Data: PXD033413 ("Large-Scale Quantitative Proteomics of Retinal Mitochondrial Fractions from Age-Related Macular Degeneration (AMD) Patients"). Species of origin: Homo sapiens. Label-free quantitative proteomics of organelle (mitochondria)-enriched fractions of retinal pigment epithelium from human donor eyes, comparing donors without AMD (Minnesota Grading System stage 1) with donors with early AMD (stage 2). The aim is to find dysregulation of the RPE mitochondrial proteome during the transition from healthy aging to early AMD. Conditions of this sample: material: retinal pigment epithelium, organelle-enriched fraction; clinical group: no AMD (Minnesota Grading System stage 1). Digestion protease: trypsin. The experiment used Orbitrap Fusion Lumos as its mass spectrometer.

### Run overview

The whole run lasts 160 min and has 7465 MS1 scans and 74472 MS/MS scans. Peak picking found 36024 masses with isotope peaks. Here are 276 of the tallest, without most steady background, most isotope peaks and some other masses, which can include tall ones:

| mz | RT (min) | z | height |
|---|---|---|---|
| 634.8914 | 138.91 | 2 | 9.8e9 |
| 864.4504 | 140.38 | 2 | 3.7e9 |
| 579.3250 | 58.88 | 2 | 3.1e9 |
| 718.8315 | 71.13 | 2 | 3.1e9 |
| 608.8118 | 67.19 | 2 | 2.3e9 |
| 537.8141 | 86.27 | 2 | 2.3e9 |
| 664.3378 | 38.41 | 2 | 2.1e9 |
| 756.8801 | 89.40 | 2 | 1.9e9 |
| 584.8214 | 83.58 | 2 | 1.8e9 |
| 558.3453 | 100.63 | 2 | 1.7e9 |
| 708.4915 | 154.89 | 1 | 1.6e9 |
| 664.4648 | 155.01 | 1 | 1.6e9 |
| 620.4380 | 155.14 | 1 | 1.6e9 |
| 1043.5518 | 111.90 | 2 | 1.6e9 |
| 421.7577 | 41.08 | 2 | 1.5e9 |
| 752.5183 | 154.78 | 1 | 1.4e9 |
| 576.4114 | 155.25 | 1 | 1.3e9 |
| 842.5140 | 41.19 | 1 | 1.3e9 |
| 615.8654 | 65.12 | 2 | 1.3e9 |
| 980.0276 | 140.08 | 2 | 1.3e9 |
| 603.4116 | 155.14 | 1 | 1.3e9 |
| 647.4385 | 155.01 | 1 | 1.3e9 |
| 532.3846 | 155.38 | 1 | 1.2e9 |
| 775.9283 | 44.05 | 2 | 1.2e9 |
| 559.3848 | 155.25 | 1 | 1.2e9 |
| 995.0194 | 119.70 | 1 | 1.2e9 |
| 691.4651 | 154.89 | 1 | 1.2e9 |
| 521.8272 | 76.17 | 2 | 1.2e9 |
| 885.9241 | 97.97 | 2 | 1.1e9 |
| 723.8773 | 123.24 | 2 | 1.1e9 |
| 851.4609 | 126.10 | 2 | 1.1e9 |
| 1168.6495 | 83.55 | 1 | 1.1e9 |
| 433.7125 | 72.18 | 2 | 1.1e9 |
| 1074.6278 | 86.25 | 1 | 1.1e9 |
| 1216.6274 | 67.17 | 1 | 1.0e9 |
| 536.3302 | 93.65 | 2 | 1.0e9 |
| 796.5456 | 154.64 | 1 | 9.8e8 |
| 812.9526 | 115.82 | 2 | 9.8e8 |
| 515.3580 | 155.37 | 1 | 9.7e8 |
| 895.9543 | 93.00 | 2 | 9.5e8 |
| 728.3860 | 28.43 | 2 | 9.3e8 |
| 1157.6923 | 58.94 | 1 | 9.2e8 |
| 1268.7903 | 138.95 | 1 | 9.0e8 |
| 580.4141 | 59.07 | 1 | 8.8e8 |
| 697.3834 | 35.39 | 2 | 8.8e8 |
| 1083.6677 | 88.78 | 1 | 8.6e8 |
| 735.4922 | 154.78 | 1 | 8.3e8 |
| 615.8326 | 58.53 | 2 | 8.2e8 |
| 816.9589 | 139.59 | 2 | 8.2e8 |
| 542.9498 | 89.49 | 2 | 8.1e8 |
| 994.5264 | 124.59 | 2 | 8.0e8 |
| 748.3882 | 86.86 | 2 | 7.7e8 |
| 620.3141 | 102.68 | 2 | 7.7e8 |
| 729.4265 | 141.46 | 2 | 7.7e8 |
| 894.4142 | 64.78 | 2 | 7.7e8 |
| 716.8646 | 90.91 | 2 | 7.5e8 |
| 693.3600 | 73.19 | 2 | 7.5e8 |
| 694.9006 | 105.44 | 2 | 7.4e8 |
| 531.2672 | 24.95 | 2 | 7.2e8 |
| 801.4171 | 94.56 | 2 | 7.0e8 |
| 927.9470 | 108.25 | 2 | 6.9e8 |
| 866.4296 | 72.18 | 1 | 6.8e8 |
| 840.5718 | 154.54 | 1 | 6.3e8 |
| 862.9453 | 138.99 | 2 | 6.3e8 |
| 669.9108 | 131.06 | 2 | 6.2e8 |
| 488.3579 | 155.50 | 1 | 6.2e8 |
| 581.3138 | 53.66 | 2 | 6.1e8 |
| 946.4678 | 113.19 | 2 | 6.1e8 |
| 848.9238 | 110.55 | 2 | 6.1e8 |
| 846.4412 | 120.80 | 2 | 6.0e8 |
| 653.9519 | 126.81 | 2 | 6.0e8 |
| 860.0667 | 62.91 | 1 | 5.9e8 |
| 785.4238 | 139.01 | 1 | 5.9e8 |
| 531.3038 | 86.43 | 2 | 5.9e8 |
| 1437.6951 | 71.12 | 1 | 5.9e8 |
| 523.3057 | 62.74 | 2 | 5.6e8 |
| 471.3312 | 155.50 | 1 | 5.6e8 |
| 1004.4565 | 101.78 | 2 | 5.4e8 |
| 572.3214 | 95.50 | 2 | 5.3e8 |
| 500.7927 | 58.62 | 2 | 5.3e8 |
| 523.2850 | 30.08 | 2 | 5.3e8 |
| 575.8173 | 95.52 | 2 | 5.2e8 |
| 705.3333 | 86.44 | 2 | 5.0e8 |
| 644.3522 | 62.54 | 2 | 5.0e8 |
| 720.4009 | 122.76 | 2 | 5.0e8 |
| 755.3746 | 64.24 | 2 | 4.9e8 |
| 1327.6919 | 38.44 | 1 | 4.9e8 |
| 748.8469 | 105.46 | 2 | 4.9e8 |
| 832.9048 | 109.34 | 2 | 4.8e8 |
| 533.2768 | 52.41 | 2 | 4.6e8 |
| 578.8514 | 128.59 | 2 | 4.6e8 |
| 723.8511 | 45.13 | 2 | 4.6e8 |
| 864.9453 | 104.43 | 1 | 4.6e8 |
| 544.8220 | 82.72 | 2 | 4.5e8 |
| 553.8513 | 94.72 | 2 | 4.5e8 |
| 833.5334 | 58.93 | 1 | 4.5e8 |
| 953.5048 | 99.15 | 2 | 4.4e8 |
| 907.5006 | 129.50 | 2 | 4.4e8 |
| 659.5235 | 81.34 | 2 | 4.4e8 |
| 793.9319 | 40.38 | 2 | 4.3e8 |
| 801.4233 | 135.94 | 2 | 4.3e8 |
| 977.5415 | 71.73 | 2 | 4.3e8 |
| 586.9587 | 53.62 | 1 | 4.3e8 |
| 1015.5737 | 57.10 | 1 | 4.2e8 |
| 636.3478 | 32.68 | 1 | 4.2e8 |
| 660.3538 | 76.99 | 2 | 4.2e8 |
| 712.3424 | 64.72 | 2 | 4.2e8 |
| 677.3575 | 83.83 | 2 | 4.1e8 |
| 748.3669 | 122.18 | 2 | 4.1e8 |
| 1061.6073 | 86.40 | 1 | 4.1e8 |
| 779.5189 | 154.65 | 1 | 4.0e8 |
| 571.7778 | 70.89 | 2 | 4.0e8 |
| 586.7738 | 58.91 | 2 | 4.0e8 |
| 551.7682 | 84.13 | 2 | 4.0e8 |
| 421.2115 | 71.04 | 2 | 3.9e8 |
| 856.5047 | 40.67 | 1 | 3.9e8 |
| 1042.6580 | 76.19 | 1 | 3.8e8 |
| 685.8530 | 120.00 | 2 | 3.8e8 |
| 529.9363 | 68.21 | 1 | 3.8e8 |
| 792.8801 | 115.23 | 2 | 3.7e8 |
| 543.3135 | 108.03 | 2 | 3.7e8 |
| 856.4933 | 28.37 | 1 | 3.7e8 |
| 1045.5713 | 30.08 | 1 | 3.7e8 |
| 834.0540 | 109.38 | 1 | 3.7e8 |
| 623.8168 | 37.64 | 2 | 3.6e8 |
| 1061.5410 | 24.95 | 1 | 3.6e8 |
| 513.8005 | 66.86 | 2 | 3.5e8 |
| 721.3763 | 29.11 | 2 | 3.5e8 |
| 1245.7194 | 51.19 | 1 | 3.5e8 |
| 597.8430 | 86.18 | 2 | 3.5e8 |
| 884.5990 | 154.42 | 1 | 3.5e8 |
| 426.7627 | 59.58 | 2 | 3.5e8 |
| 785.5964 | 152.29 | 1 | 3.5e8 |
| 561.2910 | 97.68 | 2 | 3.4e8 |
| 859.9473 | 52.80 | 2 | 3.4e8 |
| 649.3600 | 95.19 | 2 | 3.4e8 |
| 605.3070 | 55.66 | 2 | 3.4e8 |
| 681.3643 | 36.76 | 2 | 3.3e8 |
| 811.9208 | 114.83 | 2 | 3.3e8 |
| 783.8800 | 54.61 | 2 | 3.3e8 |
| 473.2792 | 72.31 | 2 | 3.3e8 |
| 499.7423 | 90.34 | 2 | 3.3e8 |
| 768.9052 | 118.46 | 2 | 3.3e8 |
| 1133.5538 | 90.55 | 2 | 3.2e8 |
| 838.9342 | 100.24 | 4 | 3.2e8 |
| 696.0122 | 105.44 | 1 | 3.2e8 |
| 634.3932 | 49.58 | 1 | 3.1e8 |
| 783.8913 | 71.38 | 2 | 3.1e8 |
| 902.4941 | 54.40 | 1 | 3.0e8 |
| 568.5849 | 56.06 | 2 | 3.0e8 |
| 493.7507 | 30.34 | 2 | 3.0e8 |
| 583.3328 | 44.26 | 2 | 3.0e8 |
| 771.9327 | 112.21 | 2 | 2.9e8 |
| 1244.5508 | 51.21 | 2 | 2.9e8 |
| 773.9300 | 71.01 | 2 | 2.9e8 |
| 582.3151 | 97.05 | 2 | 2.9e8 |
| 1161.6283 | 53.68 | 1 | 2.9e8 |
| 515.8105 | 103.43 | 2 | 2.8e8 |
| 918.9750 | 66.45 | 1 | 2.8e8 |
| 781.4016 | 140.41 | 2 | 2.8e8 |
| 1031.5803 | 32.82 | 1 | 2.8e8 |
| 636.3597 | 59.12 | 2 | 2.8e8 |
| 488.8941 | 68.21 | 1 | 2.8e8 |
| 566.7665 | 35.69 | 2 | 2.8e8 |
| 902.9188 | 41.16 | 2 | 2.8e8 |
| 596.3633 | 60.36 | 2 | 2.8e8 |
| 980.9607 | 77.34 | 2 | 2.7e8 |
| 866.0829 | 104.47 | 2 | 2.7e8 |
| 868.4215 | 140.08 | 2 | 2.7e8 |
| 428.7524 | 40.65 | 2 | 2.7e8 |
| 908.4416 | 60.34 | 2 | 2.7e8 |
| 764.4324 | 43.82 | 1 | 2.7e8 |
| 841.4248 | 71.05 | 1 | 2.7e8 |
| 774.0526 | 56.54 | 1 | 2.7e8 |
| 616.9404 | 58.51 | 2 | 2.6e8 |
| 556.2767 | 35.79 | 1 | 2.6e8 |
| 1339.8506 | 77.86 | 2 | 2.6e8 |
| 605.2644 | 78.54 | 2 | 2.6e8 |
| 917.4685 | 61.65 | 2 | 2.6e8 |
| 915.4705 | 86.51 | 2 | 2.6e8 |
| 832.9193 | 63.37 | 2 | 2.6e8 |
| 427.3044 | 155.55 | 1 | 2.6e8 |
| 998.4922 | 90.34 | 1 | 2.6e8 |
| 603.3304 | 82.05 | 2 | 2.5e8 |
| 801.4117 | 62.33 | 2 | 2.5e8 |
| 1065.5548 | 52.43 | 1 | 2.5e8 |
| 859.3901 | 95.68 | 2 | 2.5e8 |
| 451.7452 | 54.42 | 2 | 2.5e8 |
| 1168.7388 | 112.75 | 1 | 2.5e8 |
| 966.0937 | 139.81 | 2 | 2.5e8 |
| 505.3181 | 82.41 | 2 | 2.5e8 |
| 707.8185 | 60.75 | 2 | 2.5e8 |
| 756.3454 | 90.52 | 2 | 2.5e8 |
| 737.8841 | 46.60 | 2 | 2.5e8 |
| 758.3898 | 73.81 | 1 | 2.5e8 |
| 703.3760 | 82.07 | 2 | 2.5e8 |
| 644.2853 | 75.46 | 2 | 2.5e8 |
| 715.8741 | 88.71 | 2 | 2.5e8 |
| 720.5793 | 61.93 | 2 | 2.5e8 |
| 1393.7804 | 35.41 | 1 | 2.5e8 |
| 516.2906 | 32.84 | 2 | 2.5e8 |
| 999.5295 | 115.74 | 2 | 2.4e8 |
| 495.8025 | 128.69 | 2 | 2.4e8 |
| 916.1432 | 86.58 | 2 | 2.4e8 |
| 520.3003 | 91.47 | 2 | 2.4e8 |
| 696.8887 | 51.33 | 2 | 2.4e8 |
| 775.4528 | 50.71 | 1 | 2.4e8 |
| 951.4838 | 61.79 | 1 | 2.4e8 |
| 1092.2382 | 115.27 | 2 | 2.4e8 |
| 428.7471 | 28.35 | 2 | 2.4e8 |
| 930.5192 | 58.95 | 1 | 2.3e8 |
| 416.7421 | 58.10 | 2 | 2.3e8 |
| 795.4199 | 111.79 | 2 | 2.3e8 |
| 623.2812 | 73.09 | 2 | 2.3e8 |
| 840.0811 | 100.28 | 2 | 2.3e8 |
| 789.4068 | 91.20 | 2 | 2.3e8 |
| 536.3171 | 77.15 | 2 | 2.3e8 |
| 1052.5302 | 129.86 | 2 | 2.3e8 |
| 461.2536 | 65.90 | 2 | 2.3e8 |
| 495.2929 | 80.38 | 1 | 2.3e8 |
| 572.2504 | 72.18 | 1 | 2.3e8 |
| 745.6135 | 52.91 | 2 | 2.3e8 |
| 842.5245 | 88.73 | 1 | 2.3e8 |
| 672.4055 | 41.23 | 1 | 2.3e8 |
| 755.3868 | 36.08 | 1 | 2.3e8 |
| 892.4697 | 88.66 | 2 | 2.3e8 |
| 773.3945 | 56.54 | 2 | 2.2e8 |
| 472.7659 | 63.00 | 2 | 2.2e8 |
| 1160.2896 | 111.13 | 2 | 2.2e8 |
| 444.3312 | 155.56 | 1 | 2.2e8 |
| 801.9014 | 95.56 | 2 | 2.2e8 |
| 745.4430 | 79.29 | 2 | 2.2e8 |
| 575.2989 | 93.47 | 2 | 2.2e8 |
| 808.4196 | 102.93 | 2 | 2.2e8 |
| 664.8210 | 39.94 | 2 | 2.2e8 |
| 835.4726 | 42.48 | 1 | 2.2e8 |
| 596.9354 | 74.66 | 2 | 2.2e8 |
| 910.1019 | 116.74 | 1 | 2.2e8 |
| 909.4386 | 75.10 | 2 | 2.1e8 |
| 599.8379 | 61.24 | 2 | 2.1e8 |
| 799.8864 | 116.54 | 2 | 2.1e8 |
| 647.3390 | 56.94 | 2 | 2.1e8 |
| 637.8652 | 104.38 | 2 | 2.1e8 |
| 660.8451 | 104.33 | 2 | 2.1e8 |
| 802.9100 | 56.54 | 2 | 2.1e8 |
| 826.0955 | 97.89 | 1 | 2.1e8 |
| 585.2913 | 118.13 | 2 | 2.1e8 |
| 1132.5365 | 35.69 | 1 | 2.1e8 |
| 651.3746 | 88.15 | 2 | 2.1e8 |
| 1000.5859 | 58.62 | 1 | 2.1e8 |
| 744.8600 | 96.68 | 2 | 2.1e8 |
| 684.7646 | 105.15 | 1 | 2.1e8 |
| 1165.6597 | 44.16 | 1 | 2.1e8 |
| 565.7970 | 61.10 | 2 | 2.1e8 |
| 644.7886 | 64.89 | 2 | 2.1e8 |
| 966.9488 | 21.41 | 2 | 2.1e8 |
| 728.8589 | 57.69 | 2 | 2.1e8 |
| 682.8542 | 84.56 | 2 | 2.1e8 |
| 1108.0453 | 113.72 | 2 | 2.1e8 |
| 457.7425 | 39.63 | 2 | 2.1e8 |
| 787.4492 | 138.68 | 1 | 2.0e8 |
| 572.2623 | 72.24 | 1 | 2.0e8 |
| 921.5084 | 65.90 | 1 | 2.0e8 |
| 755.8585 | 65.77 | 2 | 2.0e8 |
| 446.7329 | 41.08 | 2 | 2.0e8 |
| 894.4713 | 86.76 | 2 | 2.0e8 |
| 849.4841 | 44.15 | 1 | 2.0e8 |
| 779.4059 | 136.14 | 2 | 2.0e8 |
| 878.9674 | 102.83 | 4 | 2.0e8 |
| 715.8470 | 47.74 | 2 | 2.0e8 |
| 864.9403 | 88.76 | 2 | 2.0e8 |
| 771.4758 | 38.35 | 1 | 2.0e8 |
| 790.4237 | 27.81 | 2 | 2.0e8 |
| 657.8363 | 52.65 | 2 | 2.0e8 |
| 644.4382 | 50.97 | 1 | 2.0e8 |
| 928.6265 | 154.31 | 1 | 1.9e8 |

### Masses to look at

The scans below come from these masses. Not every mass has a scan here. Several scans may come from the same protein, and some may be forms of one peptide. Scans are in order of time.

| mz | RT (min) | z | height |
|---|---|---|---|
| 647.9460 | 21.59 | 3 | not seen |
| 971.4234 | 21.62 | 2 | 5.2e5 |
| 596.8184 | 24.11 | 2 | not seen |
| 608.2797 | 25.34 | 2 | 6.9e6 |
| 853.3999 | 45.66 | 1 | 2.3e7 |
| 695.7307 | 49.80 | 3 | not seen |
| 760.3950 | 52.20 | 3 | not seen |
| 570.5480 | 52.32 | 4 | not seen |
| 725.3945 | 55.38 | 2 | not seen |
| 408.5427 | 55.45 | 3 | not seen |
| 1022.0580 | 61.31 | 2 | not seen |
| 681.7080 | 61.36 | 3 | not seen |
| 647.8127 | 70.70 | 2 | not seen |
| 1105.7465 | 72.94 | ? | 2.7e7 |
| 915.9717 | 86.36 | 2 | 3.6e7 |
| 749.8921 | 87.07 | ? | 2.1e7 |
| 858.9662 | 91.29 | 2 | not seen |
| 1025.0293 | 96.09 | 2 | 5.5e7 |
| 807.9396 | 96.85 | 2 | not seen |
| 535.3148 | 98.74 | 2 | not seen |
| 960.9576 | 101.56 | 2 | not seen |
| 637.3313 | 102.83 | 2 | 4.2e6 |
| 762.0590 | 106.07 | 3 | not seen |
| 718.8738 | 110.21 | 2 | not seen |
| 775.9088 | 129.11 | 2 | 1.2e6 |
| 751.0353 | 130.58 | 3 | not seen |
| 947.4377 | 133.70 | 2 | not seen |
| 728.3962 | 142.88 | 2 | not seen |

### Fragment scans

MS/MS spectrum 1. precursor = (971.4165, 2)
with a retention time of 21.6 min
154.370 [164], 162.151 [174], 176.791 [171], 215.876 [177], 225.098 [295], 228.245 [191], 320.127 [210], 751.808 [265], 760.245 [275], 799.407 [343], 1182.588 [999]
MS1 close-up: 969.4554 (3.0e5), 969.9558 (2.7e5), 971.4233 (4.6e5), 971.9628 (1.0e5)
Peptide: SHC(cam)C(cam)SQPGTQPAQEAQR (tentative)
What each peak is:
b2 225.098
b6 760.245
y7 799.407
y11 1182.588

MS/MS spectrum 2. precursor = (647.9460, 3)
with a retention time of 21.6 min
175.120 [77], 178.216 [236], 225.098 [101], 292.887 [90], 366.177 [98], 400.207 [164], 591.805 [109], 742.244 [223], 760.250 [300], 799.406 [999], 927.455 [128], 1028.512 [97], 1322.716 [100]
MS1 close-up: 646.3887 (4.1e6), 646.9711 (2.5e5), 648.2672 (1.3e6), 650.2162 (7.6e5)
Peptide: SHC(cam)C(cam)SQPGTQPAQEAQR (good)
What each peak is:
y1 175.120
b2 225.098
y7^2+ 400.207
b6-H2O 742.244
b6 760.250
y7 799.406
y9 1028.512

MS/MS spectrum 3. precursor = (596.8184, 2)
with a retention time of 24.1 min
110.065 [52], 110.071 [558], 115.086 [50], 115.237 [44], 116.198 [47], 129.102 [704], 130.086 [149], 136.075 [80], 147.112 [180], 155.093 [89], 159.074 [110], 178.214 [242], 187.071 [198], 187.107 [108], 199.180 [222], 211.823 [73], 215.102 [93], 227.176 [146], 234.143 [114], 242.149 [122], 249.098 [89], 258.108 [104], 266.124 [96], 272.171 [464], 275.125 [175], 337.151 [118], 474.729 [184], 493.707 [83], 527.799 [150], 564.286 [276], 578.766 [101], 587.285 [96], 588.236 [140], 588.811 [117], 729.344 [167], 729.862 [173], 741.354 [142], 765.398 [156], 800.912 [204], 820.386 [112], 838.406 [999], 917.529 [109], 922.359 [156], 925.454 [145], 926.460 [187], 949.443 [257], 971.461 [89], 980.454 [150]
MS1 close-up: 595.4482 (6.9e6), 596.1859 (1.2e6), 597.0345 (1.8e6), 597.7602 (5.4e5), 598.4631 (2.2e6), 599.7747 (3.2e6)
Peptide: LLQPGPSEHSK (firm)
What each peak is:
H immonium 110.071
y1-H2O 129.102
y1-NH3 130.086
y1 147.112
a2 199.180
b2 227.176
y2 234.143
y9-H2O^2+ 474.729
y5 587.285
y7 741.354
y8-H2O 820.386
y8 838.406
y9-NH3 949.443

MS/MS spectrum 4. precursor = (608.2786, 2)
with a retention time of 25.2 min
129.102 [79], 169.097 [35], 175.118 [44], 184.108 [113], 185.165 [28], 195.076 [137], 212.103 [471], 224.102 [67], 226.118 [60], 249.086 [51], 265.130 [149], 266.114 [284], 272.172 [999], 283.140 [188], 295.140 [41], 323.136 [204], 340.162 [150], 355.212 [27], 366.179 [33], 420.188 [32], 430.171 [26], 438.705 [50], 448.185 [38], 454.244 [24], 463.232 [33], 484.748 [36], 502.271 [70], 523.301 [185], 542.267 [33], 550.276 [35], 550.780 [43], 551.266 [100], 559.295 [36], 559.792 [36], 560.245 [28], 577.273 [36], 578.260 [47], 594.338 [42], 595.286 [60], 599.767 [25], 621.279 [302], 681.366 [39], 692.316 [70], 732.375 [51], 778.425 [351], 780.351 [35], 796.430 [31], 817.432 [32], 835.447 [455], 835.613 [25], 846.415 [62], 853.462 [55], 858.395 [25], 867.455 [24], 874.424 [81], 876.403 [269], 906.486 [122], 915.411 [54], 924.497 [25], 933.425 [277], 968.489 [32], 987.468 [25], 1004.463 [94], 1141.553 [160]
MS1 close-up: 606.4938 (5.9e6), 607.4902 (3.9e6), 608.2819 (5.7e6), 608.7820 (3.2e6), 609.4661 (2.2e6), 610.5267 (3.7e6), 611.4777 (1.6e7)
Peptide: NPAGPSAPAT(ph)PR (firm)
What each peak is:
PA internal 169.097
y1 175.118
a2 184.108
b2-NH3 195.076
b2 212.103
PAG internal 226.118
b3-H2O 265.130
b3-NH3 266.114
y2 272.172
b3 283.140
b4-NH3 323.136
b4 340.162
y3-H3PO4 355.212
b5-NH3 420.188
y8^2+ 438.705
y11-H3PO4^2+ 502.271
y5-H3PO4 523.301
y11^2+ 551.266
parent-H3PO4^2+ 559.295
parent-H3PO4^2+ 13C 559.792
b7-H2O 577.273
b7-NH3 578.260
y6-H3PO4 594.338
b7 595.286
parent-NH3^2+ 599.767
y5 621.279
y7-H3PO4 681.366
y6 692.316
y8-H3PO4 778.425
y9-H3PO4 835.447
b10-H3PO4 846.415
y8-H2O 858.395
y8 876.403
y10-H3PO4 906.486
y9-H2O 915.411
y9 933.425
y10 1004.463

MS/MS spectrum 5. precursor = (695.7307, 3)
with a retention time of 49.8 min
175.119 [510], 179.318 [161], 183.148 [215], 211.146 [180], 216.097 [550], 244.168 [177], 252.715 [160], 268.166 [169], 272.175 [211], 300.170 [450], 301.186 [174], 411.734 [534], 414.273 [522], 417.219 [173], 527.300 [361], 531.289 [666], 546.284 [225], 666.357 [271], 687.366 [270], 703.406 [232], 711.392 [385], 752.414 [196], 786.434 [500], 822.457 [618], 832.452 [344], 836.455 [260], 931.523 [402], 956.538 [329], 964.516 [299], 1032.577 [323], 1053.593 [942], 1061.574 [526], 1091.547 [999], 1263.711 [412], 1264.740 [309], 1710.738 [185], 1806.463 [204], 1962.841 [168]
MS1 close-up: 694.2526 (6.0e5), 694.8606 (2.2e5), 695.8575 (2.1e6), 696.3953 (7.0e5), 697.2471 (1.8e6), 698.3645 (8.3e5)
Peptide: REIGTHKPLPGITVGDIGPK (good)
What each peak is:
y2 244.168
LPG internal 268.166
y3 301.186
b7^2+ 411.734
y4 414.273
y11^2+ 527.300
y8 786.434
b7 822.457
b16^2+ 836.455
y10 956.538
b9 1032.577
y11 1053.593
y13 1263.711

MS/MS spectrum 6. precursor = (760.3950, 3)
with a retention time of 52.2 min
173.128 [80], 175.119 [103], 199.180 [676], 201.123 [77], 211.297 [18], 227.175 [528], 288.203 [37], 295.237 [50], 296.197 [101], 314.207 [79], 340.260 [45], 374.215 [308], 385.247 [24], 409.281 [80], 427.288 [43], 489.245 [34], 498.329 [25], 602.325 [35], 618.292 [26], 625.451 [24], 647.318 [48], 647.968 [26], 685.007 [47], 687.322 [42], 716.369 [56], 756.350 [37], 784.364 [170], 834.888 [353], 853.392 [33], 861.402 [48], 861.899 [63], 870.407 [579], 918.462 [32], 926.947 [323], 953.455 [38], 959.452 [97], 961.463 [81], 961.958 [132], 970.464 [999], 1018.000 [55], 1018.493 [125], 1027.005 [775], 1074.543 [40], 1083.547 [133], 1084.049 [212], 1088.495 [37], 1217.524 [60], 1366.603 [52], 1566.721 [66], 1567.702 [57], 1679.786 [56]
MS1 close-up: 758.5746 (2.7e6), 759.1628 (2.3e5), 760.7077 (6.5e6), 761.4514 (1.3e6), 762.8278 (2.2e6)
Peptide: ILISLATGHREEGGENLDQAR (firm)
What each peak is:
IS-CO internal 173.128
y1 175.119
a2 199.180
IS internal 201.123
b2 227.175
LIS-H2O internal 296.197
LIS internal 314.207
b3 340.260
y3 374.215
ISLA internal 385.247
b4-H2O 409.281
b4 427.288
y4 489.245
y5 602.325
y19^3+ 685.007
y12^2+ 687.322
y6 716.369
y14^2+ 784.364
y15^2+ 834.888
y16-H2O^2+ 861.402
y16-NH3^2+ 861.899
y16^2+ 870.407
y17^2+ 926.947
y9 959.452
y18-H2O^2+ 961.463
y18-NH3^2+ 961.958
y18^2+ 970.464
y19-H2O^2+ 1018.000
y19-NH3^2+ 1018.493
y19^2+ 1027.005
y20-H2O^2+ 1074.543
y20^2+ 1083.547
y20^2+ 13C 1084.049
y10 1088.495

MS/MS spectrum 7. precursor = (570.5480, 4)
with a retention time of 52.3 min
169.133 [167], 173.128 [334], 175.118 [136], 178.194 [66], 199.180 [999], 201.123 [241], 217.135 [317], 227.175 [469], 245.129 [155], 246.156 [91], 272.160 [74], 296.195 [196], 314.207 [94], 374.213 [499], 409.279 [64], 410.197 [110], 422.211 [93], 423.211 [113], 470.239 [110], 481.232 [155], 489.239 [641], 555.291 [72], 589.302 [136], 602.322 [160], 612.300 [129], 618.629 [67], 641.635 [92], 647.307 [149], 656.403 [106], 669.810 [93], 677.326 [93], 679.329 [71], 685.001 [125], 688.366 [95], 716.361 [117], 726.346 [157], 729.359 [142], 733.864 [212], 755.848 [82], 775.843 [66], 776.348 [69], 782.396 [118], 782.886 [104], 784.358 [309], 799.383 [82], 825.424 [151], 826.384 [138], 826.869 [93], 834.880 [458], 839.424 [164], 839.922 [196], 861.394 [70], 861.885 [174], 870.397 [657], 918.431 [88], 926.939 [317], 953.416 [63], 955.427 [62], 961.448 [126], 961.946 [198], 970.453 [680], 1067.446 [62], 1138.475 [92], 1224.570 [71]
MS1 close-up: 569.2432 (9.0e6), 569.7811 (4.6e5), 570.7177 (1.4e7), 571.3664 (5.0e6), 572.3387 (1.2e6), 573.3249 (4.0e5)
The same neutral mass as scan 6, at another charge and at about the same time. Shared peaks include scan 6's y5, y6, y14^2+, y15^2+, y16^2+, y17^2+, y18^2+ and y19^3+.
Peptide: ILISLATGHREEGGENLDQAR (firm)
What each peak is:
IS-CO internal 173.128
y1 175.118
a2 199.180
IS internal 201.123
b2 227.175
y2 246.156
SLA internal 272.160
LIS-H2O internal 296.195
LIS internal 314.207
y3 374.213
b4-H2O 409.279
y7^2+ 423.211
y4 489.239
y5 602.322
y18^3+ 647.307
y19^3+ 685.001
y6 716.361
y13^2+ 755.848
y14-NH3^2+ 775.843
y14-NH3^2+ 13C 776.348
b15^2+ 782.396
y14^2+ 784.358
y15-NH3^2+ 826.384
y15^2+ 834.880
b16^2+ 839.424
b16^2+ 13C 839.922
y16-H2O^2+ 861.394
y16-NH3^2+ 861.885
y16^2+ 870.397
y17-NH3^2+ 918.431
y17^2+ 926.939
y18-H2O^2+ 961.448
y18-NH3^2+ 961.946
y18^2+ 970.453

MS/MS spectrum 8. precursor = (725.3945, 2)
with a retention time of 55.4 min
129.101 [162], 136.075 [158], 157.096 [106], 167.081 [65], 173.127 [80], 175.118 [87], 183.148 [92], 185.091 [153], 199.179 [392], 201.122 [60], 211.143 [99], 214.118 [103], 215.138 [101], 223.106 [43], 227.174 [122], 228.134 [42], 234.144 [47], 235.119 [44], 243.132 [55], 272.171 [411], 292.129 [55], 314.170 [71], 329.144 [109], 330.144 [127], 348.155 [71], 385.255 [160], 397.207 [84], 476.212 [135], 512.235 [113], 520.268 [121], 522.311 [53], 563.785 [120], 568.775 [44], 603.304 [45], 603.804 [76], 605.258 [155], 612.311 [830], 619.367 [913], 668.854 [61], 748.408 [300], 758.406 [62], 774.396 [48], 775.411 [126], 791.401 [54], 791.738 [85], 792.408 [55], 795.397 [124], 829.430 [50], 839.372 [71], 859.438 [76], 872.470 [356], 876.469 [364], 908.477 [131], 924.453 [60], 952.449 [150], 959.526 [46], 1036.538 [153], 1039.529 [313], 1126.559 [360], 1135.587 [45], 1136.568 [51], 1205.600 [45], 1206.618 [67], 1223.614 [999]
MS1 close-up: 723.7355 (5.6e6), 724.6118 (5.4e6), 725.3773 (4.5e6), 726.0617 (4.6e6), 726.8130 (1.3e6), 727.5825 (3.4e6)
Peptide: ILPSYQEPHLPR (firm)
What each peak is:
Y immonium 136.075
PS-CO internal 157.096
PS-H2O internal 167.081
y1 175.118
LP-CO internal 183.148
PS internal 185.091
a2 199.179
LP internal 211.143
b2 227.174
PH internal 235.119
y2 272.171
YQ internal 292.129
PSY-H2O internal 330.144
PSY internal 348.155
y3 385.255
PSYQ internal 476.212
y8^2+ 520.268
y4 522.311
y9^2+ 563.785
y10-H2O^2+ 603.304
PSYQE internal 605.258
y10^2+ 612.311
y5 619.367
y11^2+ 668.854
y6 748.408
y7-NH3 859.438
y7 876.469
y8 1039.529
y9 1126.559
y10-H2O 1205.600
y10 1223.614

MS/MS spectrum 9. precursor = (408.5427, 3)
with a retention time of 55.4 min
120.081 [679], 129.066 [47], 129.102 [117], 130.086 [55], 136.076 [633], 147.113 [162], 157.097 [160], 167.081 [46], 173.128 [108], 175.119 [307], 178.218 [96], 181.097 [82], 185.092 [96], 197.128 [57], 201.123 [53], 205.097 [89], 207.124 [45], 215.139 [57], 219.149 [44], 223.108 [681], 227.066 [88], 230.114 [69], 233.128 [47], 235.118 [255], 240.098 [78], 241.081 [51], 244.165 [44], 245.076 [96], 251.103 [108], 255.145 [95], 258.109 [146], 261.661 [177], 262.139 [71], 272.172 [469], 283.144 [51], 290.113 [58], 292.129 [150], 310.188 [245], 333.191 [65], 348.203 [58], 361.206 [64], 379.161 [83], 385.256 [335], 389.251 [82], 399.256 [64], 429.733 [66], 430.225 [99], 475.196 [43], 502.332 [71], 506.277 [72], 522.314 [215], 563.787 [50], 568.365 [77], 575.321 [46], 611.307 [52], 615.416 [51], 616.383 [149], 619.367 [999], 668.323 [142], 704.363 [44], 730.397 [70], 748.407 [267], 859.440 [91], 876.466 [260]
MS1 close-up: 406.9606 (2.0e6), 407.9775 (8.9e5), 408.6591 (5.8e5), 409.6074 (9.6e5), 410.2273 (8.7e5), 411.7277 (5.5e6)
Relative to scan 8, the neutral mass is about 226.17 Da lighter. Shared peaks include that scan's y1, y2, y3, y4, y5, y6, y7 and y9^2+.
Peptide: PSYQEPHLPR (firm)
What each peak is:
Y immonium 136.076
a2 157.097
b2-H2O 167.081
y1 175.119
b2 185.092
PH-CO internal 207.124
SY-CO internal 223.108
QE-CO internal 230.114
PH internal 235.118
QE-H2O internal 240.098
SY internal 251.103
y2-NH3 255.145
QE internal 258.109
y4^2+ 261.661
y2 272.172
YQ internal 292.129
y5^2+ 310.188
PHL internal 348.203
SYQ internal 379.161
y3 385.256
y7-H2O^2+ 429.733
y7-NH3^2+ 430.225
y4 522.314
y9^2+ 563.787
y5 619.367
y6-H2O 730.397
y6 748.407
y7-NH3 859.440
y7 876.466

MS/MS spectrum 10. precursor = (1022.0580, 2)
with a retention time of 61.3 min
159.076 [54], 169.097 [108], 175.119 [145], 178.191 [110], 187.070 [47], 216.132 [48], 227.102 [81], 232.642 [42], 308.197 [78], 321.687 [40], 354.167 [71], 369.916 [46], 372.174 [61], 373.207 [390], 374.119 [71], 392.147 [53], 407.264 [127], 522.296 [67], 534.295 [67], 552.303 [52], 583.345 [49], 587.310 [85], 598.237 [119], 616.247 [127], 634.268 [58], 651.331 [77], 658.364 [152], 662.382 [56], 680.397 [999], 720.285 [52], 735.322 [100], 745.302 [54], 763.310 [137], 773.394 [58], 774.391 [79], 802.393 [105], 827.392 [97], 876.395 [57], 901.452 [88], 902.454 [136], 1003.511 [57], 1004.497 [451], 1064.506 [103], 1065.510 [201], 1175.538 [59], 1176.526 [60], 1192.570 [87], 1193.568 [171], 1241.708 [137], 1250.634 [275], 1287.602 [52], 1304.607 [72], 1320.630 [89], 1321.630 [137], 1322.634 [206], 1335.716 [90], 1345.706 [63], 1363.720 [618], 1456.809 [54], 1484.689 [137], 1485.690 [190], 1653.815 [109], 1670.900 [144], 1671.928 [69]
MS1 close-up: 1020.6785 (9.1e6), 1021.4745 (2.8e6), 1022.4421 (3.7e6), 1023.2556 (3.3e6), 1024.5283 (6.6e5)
Peptide: SKLEESQPTHLIPPLPEK (good)
What each peak is:
b2 216.132
IPP internal 308.197
LEE-H2O internal 354.167
LEE internal 372.174
y3 373.207
y5 583.345
b5 587.310
y6-H2O 662.382
y6 680.397
b7 802.393
y11 1241.708
b11 1250.634
a12 1335.716
b12-H2O 1345.706
b12 1363.720
y13 1456.809
b15 1670.900

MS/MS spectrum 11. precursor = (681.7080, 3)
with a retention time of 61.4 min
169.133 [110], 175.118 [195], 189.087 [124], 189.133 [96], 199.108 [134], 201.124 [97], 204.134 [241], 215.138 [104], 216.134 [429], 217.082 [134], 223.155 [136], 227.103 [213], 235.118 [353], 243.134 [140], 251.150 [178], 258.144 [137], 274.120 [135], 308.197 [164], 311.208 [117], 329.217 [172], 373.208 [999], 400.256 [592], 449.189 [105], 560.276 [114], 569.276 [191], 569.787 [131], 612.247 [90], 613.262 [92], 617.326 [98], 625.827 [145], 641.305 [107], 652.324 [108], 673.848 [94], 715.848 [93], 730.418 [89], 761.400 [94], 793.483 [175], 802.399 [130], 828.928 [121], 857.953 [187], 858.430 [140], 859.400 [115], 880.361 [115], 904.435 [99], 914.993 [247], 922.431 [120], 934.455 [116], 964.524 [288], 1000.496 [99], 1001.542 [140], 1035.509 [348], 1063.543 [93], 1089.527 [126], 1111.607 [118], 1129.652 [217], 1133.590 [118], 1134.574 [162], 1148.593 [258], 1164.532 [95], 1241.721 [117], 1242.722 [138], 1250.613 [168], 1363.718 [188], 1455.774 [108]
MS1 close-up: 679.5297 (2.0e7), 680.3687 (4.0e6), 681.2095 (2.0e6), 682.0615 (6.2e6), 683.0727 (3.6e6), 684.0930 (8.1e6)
The same neutral mass as scan 10, at another charge and at about the same time. The peaks in common include scan 10's b2, b7, b12, y3 and y11.
Peptide: SKLEESQPTHLIPPLPEK (good)
What each peak is:
b2-NH3 199.108
b2 216.134
y2-H2O 258.144
IPP internal 308.197
b3-H2O 311.208
b3 329.217
y3 373.208
b10-H2O^2+ 560.276
b10^2+ 569.276
b11^2+ 625.827
b12-NH3^2+ 673.848
y7 793.483
b7 802.399
y15^2+ 857.953
b9 1000.496
y11 1241.721
y11 13C 1242.722
b12 1363.718

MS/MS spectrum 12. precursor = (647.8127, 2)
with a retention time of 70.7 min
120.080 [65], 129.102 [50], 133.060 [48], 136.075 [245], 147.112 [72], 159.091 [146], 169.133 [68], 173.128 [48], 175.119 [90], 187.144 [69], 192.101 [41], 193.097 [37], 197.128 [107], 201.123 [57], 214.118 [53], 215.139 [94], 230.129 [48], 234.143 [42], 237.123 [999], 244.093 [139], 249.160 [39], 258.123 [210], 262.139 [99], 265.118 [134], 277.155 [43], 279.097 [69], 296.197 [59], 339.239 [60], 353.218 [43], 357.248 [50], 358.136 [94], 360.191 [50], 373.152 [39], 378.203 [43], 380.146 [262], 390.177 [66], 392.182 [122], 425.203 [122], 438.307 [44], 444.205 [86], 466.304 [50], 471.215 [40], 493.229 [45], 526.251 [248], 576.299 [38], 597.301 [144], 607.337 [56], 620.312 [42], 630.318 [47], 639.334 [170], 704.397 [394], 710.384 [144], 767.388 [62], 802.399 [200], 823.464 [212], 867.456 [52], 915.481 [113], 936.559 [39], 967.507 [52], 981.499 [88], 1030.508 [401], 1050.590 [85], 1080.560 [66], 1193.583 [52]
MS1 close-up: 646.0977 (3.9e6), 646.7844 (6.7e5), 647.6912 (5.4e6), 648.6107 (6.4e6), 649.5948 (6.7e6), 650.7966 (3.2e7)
Peptide: TYDLYITYDK (firm)
What each peak is:
y1-H2O 129.102
Y immonium 136.075
y1 147.112
IT-CO internal 187.144
IT-H2O internal 197.128
IT internal 215.139
a2 237.123
LY-CO internal 249.160
y2 262.139
b2 265.118
LY internal 277.155
YD internal 279.097
YIT-H2O internal 360.191
YIT internal 378.203
b3 380.146
YDL internal 392.182
y3 425.203
b4 493.229
y4 526.251
y5 639.334
y6 802.399
y7 915.481
y8 1030.508
y9 1193.583

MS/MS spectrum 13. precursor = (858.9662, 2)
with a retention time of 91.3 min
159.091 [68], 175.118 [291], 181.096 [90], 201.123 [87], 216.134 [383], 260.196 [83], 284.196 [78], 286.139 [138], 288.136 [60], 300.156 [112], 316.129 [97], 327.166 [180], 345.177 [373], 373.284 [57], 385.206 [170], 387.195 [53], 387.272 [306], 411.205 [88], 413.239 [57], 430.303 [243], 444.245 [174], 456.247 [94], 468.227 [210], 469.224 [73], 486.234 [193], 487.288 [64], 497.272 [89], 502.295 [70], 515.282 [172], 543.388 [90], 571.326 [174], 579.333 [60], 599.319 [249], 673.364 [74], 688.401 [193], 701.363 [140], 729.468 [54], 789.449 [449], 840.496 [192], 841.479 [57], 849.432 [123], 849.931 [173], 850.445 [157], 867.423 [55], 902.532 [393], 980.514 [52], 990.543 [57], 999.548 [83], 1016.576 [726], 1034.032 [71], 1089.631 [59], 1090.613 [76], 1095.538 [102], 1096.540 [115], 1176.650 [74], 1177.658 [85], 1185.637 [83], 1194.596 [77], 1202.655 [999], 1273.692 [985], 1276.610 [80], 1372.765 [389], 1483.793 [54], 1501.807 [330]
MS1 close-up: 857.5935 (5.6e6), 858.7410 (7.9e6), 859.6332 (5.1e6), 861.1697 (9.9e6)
Peptide: SKEVAWNLTSVDLVR (firm)
What each peak is:
W immonium 159.091
y1 175.118
b2 216.134
EVA internal 300.156
b3-H2O 327.166
b3 345.177
y3 387.272
b4 444.245
EVAW internal 486.234
a5 487.288
b5-H2O 497.272
y4 502.295
b5 515.282
b11-H2O^2+ 599.319
a6 673.364
y6 688.401
b6 701.363
y7 789.449
y8 902.532
y9-NH3 999.548
y9 1016.576
y10-NH3 1185.637
y10 1202.655
y11 1273.692
y12 1372.765
y13-H2O 1483.793
y13 1501.807

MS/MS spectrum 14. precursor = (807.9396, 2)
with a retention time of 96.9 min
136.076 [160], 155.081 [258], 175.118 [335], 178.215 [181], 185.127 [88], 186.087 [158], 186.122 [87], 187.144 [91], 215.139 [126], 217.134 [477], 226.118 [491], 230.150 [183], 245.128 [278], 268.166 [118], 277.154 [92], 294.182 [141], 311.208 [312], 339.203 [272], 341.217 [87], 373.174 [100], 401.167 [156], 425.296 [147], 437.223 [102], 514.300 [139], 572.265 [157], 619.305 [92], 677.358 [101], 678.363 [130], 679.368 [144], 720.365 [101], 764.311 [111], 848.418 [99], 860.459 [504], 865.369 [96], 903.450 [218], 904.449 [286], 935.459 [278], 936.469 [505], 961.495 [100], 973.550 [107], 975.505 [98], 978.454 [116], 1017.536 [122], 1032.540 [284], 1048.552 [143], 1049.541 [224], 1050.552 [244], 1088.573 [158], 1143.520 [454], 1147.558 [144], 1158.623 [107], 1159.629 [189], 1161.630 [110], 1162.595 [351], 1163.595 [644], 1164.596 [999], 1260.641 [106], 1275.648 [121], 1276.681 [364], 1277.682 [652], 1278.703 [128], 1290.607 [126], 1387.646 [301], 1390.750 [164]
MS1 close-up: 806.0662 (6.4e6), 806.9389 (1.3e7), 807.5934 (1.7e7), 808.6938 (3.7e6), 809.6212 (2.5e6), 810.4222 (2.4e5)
Peptide: no confident match

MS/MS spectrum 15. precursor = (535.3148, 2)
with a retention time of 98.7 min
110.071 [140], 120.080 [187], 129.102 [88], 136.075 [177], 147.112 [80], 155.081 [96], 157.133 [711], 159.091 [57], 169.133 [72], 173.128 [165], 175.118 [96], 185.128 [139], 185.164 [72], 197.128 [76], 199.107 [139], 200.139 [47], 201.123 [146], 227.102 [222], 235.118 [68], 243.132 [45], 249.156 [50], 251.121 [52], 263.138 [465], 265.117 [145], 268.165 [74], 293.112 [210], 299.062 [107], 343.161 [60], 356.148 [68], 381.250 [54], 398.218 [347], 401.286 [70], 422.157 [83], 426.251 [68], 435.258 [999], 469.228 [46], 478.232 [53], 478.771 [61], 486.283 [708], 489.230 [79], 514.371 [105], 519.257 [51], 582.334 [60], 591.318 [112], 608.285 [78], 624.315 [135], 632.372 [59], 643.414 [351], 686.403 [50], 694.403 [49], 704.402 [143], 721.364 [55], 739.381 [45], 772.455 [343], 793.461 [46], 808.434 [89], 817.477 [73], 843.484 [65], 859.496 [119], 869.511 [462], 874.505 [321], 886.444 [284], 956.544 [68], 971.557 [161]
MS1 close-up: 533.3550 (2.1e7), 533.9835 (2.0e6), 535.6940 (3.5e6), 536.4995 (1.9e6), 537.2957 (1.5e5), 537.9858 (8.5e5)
Peptide: LSPEELLLR (firm)
What each peak is:
a2 173.128
y1 175.118
b2 201.123
PEE internal 356.148
y3 401.286
y7-H2O^2+ 426.251
y7^2+ 435.258
PEEL internal 469.228
y8^2+ 478.771
y4 514.371
y5 643.414
y6 772.455
y7 869.511
y8 956.544

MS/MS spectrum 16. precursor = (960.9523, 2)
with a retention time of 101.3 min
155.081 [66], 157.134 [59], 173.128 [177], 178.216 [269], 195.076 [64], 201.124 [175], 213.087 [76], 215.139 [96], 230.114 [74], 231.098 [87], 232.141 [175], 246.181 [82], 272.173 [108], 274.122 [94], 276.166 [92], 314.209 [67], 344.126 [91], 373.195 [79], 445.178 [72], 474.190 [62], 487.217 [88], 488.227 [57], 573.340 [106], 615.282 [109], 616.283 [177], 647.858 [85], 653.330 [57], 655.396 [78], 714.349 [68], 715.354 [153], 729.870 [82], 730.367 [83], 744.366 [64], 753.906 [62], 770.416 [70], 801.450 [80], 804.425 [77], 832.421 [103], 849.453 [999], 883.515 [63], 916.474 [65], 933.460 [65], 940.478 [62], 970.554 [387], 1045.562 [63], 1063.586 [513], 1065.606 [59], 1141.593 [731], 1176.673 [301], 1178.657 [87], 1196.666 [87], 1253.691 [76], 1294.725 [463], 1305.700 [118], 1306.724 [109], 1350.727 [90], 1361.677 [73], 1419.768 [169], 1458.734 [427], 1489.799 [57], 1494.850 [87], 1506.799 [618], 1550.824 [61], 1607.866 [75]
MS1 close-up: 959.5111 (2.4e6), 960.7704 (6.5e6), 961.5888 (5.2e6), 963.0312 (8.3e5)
Peptide: ETMTPGYPQDLDIIDGR (firm)
What each peak is:
b2-H2O 213.087
b2 231.098
y2 232.141
b3-H2O 344.126
b4-H2O 445.178
y5 573.340
y13^2+ 729.870
y13^2+ 13C 730.367
y7 801.450
y8 916.474
y10 1141.593
y12 1361.677
y13 1458.734

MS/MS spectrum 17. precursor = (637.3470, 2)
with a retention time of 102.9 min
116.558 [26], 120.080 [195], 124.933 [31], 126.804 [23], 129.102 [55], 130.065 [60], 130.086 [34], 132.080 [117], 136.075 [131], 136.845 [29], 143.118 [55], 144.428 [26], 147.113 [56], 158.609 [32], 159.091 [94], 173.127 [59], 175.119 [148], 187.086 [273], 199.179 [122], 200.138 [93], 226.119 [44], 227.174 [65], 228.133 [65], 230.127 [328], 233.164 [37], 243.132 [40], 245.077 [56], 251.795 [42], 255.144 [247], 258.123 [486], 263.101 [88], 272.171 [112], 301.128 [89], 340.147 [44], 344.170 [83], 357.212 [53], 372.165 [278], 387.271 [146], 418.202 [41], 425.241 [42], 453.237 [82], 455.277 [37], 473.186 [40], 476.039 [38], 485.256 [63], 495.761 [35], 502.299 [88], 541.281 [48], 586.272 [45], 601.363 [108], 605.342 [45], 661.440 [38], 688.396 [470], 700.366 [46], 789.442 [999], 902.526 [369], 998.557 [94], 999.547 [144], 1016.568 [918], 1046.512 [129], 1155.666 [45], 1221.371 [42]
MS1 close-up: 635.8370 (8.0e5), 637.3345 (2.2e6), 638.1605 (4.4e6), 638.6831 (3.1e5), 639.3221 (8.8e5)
Relative to scan 13, the neutral mass is about 443.24 Da lighter. Recurring here: scan 13's y1, y3, y4, y6, y7, y8 and y9. Moved by the same mass: that scan's b6 to 258.123 (b2 here).
Peptide: AWNLTSVDLVR (firm)
What each peak is:
W immonium 159.091
y1 175.119
NL-CO internal 200.138
NL internal 228.133
a2 230.127
b2 258.123
WN internal 301.128
a3 344.170
b3 372.165
y3 387.271
y4 502.299
y5 601.363
y6 688.396
y7 789.442
y8 902.526
y9-H2O 998.557
y9-NH3 999.547
y9 1016.568

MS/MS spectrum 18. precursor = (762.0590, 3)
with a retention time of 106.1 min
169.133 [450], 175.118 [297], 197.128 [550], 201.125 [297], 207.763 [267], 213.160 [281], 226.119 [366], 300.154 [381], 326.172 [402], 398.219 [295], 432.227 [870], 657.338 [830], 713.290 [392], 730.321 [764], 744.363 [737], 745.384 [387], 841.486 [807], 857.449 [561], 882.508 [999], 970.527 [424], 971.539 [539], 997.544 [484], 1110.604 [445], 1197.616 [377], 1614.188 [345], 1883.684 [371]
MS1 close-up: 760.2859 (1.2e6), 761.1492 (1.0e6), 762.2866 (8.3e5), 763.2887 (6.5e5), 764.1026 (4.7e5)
Peptide: QLC(cam)EQAPSTSVLLLSPQPMGK (good)
What each peak is:
y4 432.227
y6 657.338
b6-NH3 713.290
b6 730.321
y7 744.363
y8 857.449
y9 970.527

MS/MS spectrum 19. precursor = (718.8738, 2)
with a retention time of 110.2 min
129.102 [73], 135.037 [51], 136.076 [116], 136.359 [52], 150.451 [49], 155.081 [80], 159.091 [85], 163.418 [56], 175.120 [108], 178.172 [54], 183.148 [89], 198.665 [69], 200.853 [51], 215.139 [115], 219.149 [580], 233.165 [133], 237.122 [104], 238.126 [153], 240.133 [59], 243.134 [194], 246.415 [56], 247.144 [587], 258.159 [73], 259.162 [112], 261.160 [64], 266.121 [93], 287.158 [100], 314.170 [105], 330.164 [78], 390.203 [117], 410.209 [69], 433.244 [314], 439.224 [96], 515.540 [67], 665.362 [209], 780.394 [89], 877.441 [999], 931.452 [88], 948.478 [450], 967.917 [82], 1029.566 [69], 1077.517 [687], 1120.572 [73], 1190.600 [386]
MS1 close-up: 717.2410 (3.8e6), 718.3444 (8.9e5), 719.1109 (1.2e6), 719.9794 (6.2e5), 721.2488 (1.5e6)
Peptide: VFIEAPDFETLR (firm)
What each peak is:
y1 175.120
TL internal 215.139
a2 219.149
FI-CO internal 233.165
IE internal 243.134
b2 247.144
FI internal 261.160
IEA internal 314.170
FIE internal 390.203
y7^2+ 439.224
y5 665.362
y6 780.394
y7 877.441
y8-NH3 931.452
y8 948.478
y9 1077.517
y10 1190.600

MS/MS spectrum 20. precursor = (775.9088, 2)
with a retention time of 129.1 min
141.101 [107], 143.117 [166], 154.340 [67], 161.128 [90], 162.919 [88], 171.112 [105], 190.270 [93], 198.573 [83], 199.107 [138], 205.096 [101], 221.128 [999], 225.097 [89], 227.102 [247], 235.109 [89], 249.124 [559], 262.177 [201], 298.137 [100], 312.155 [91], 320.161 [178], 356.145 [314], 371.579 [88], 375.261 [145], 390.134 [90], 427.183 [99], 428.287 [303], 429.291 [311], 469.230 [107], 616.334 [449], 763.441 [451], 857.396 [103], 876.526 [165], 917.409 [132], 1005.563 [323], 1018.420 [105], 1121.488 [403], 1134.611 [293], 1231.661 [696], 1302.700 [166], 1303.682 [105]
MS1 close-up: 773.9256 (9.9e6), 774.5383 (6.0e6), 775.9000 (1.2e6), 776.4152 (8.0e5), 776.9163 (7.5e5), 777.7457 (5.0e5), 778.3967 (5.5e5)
Peptide: no peptide assigned

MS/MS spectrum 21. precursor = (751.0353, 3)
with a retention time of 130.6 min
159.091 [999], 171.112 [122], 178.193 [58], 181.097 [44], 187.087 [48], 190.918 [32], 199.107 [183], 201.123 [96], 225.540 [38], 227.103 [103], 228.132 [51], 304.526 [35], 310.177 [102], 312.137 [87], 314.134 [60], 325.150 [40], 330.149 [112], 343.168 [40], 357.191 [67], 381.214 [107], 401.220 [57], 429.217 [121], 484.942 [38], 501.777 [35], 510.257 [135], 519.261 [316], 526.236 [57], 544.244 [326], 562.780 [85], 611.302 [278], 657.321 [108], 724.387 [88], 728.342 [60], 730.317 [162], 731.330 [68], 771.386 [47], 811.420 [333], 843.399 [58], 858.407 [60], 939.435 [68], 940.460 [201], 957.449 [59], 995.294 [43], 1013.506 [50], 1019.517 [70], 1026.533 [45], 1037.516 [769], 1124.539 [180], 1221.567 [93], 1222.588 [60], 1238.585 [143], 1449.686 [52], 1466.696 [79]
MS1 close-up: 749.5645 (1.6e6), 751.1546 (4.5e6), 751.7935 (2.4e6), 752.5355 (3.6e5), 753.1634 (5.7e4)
Peptide: AVWPTMVDINSPESLTEAYK (firm)
What each peak is:
W immonium 159.091
b2 171.112
PT-H2O internal 181.097
PT internal 199.107
SL internal 201.123
PE internal 227.103
IN internal 228.132
y2 310.177
PTM-H2O internal 312.137
SPE internal 314.134
PTM internal 330.149
b3 357.191
y3 381.214
PTMV internal 429.217
y4 510.257
y9^2+ 519.261
PTMVD internal 544.244
y10^2+ 562.780
y5 611.302
y6 724.387
y7 811.420
y17-NH3^2+ 939.435
y8 940.460
b9 1013.506
y9-H2O 1019.517
y9 1037.516
y10 1124.539
y11-NH3 1221.567
y11 1238.585
y13-NH3 1449.686
y13 1466.696

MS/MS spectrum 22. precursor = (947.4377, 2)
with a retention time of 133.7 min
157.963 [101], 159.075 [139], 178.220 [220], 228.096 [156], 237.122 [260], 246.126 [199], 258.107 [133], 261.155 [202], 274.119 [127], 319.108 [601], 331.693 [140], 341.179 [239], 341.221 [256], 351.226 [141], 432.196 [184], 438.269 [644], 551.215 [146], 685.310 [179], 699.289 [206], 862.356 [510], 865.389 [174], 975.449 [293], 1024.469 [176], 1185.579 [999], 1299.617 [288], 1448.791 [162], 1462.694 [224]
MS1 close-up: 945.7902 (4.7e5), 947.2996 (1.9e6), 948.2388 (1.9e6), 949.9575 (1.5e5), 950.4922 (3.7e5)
Peptide: SAC(cam)IYNPIIYC(cam)FMNK (firm)
What each peak is:
b2 159.075
y2 261.155
b3 319.108
b4 432.196
NPII internal 438.269
y5 699.289
y6 862.356
y7 975.449
y9 1185.579
y10 1299.617
y11 1462.694

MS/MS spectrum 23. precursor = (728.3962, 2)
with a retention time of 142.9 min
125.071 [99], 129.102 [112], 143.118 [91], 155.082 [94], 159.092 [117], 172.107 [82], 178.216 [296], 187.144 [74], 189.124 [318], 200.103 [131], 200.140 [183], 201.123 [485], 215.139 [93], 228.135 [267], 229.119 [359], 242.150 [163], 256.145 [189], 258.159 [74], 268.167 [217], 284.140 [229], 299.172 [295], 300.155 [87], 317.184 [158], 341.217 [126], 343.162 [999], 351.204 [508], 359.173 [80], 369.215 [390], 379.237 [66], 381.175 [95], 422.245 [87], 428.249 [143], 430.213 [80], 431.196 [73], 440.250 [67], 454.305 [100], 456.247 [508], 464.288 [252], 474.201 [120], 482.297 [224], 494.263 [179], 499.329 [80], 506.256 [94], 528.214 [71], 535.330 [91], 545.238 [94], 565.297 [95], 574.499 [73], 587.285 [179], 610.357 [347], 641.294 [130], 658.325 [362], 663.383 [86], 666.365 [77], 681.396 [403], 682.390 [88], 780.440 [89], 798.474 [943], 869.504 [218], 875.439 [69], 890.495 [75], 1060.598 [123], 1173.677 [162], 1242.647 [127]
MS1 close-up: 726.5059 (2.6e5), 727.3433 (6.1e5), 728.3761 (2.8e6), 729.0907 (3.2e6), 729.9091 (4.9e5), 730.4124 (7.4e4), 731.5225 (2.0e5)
Peptide: DLNLMAPGLTIQAV (firm)
What each peak is:
y2 189.124
a2 201.123
b2 229.119
PGL internal 268.167
y3-H2O 299.172
y3-NH3 300.155
y3 317.184
LNL internal 341.217
b3 343.162
NLM internal 359.173
PGLT internal 369.215
a4 428.249
NLMA internal 430.213
b4 456.247
PGLTI internal 482.297
b5 587.285
PGLTIQ internal 610.357
b6-NH3 641.294
b6 658.325
y8 798.474
y9 869.504

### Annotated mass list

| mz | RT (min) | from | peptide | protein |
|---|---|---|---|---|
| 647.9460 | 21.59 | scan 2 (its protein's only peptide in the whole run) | SHC(cam)C(cam)SQPGTQPAQEAQR | RP1L1 (rests on one peptide) |
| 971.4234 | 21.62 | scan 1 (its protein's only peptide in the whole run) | SHC(cam)C(cam)SQPGTQPAQEAQR (uncertain) | RP1L1, if the peptide is right (rests on one peptide) |
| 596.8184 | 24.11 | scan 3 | LLQPGPSEHSK | RNASEL |
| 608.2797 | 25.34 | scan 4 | NPAGPSAPAT(ph)PR | SLC6A13 |
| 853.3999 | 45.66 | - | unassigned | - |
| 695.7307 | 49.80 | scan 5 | REIGTHKPLPGITVGDIGPK | ACOX1 |
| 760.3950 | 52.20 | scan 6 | ILISLATGHREEGGENLDQAR | ANXA6 |
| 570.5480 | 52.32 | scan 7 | ILISLATGHREEGGENLDQAR | ANXA6 |
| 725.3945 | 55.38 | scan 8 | ILPSYQEPHLPR | MPP2 |
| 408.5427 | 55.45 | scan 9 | PSYQEPHLPR | MPP2 |
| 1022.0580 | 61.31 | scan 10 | SKLEESQPTHLIPPLPEK | SNX30 |
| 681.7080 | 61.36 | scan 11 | SKLEESQPTHLIPPLPEK | SNX30 |
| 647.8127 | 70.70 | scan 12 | TYDLYITYDK | ATG3 |
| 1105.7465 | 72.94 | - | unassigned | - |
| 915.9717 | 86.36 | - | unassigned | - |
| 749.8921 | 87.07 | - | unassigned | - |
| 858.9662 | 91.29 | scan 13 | SKEVAWNLTSVDLVR | ACOX1 |
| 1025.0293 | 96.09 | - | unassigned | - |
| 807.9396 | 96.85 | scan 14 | unassigned | - |
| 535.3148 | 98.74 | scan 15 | LSPEELLLR | PLS3 (or a close relative) |
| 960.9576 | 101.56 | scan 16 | ETMTPGYPQDLDIIDGR | TNS3 |
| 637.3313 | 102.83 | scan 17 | AWNLTSVDLVR | ACOX1 |
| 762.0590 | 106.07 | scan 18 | QLC(cam)EQAPSTSVLLLSPQPMGK | AARS2 |
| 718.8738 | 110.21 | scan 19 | VFIEAPDFETLR | MPP2 |
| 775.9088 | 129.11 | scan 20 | unassigned | - |
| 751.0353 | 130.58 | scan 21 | AVWPTMVDINSPESLTEAYK | ACOX1 |
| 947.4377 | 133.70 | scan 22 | SAC(cam)IYNPIIYC(cam)FMNK | OPN1SW |
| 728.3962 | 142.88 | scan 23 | DLNLMAPGLTIQAV | ERLIN1 |

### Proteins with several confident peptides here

- Scans 5, 13, 17 and 21: 4 peptides of Peroxisomal acyl-coenzyme A oxidase 1 (ACOX1, Q15067). These scans cover residues 210-229, 469-488 and 511-525 of its 660 residues.
- Scans 8, 9 and 19: 3 peptides of MAGUK p55 subfamily member 2 (MPP2, Q14168). These scans cover residues 239-250 and 490-501 of its 576 residues.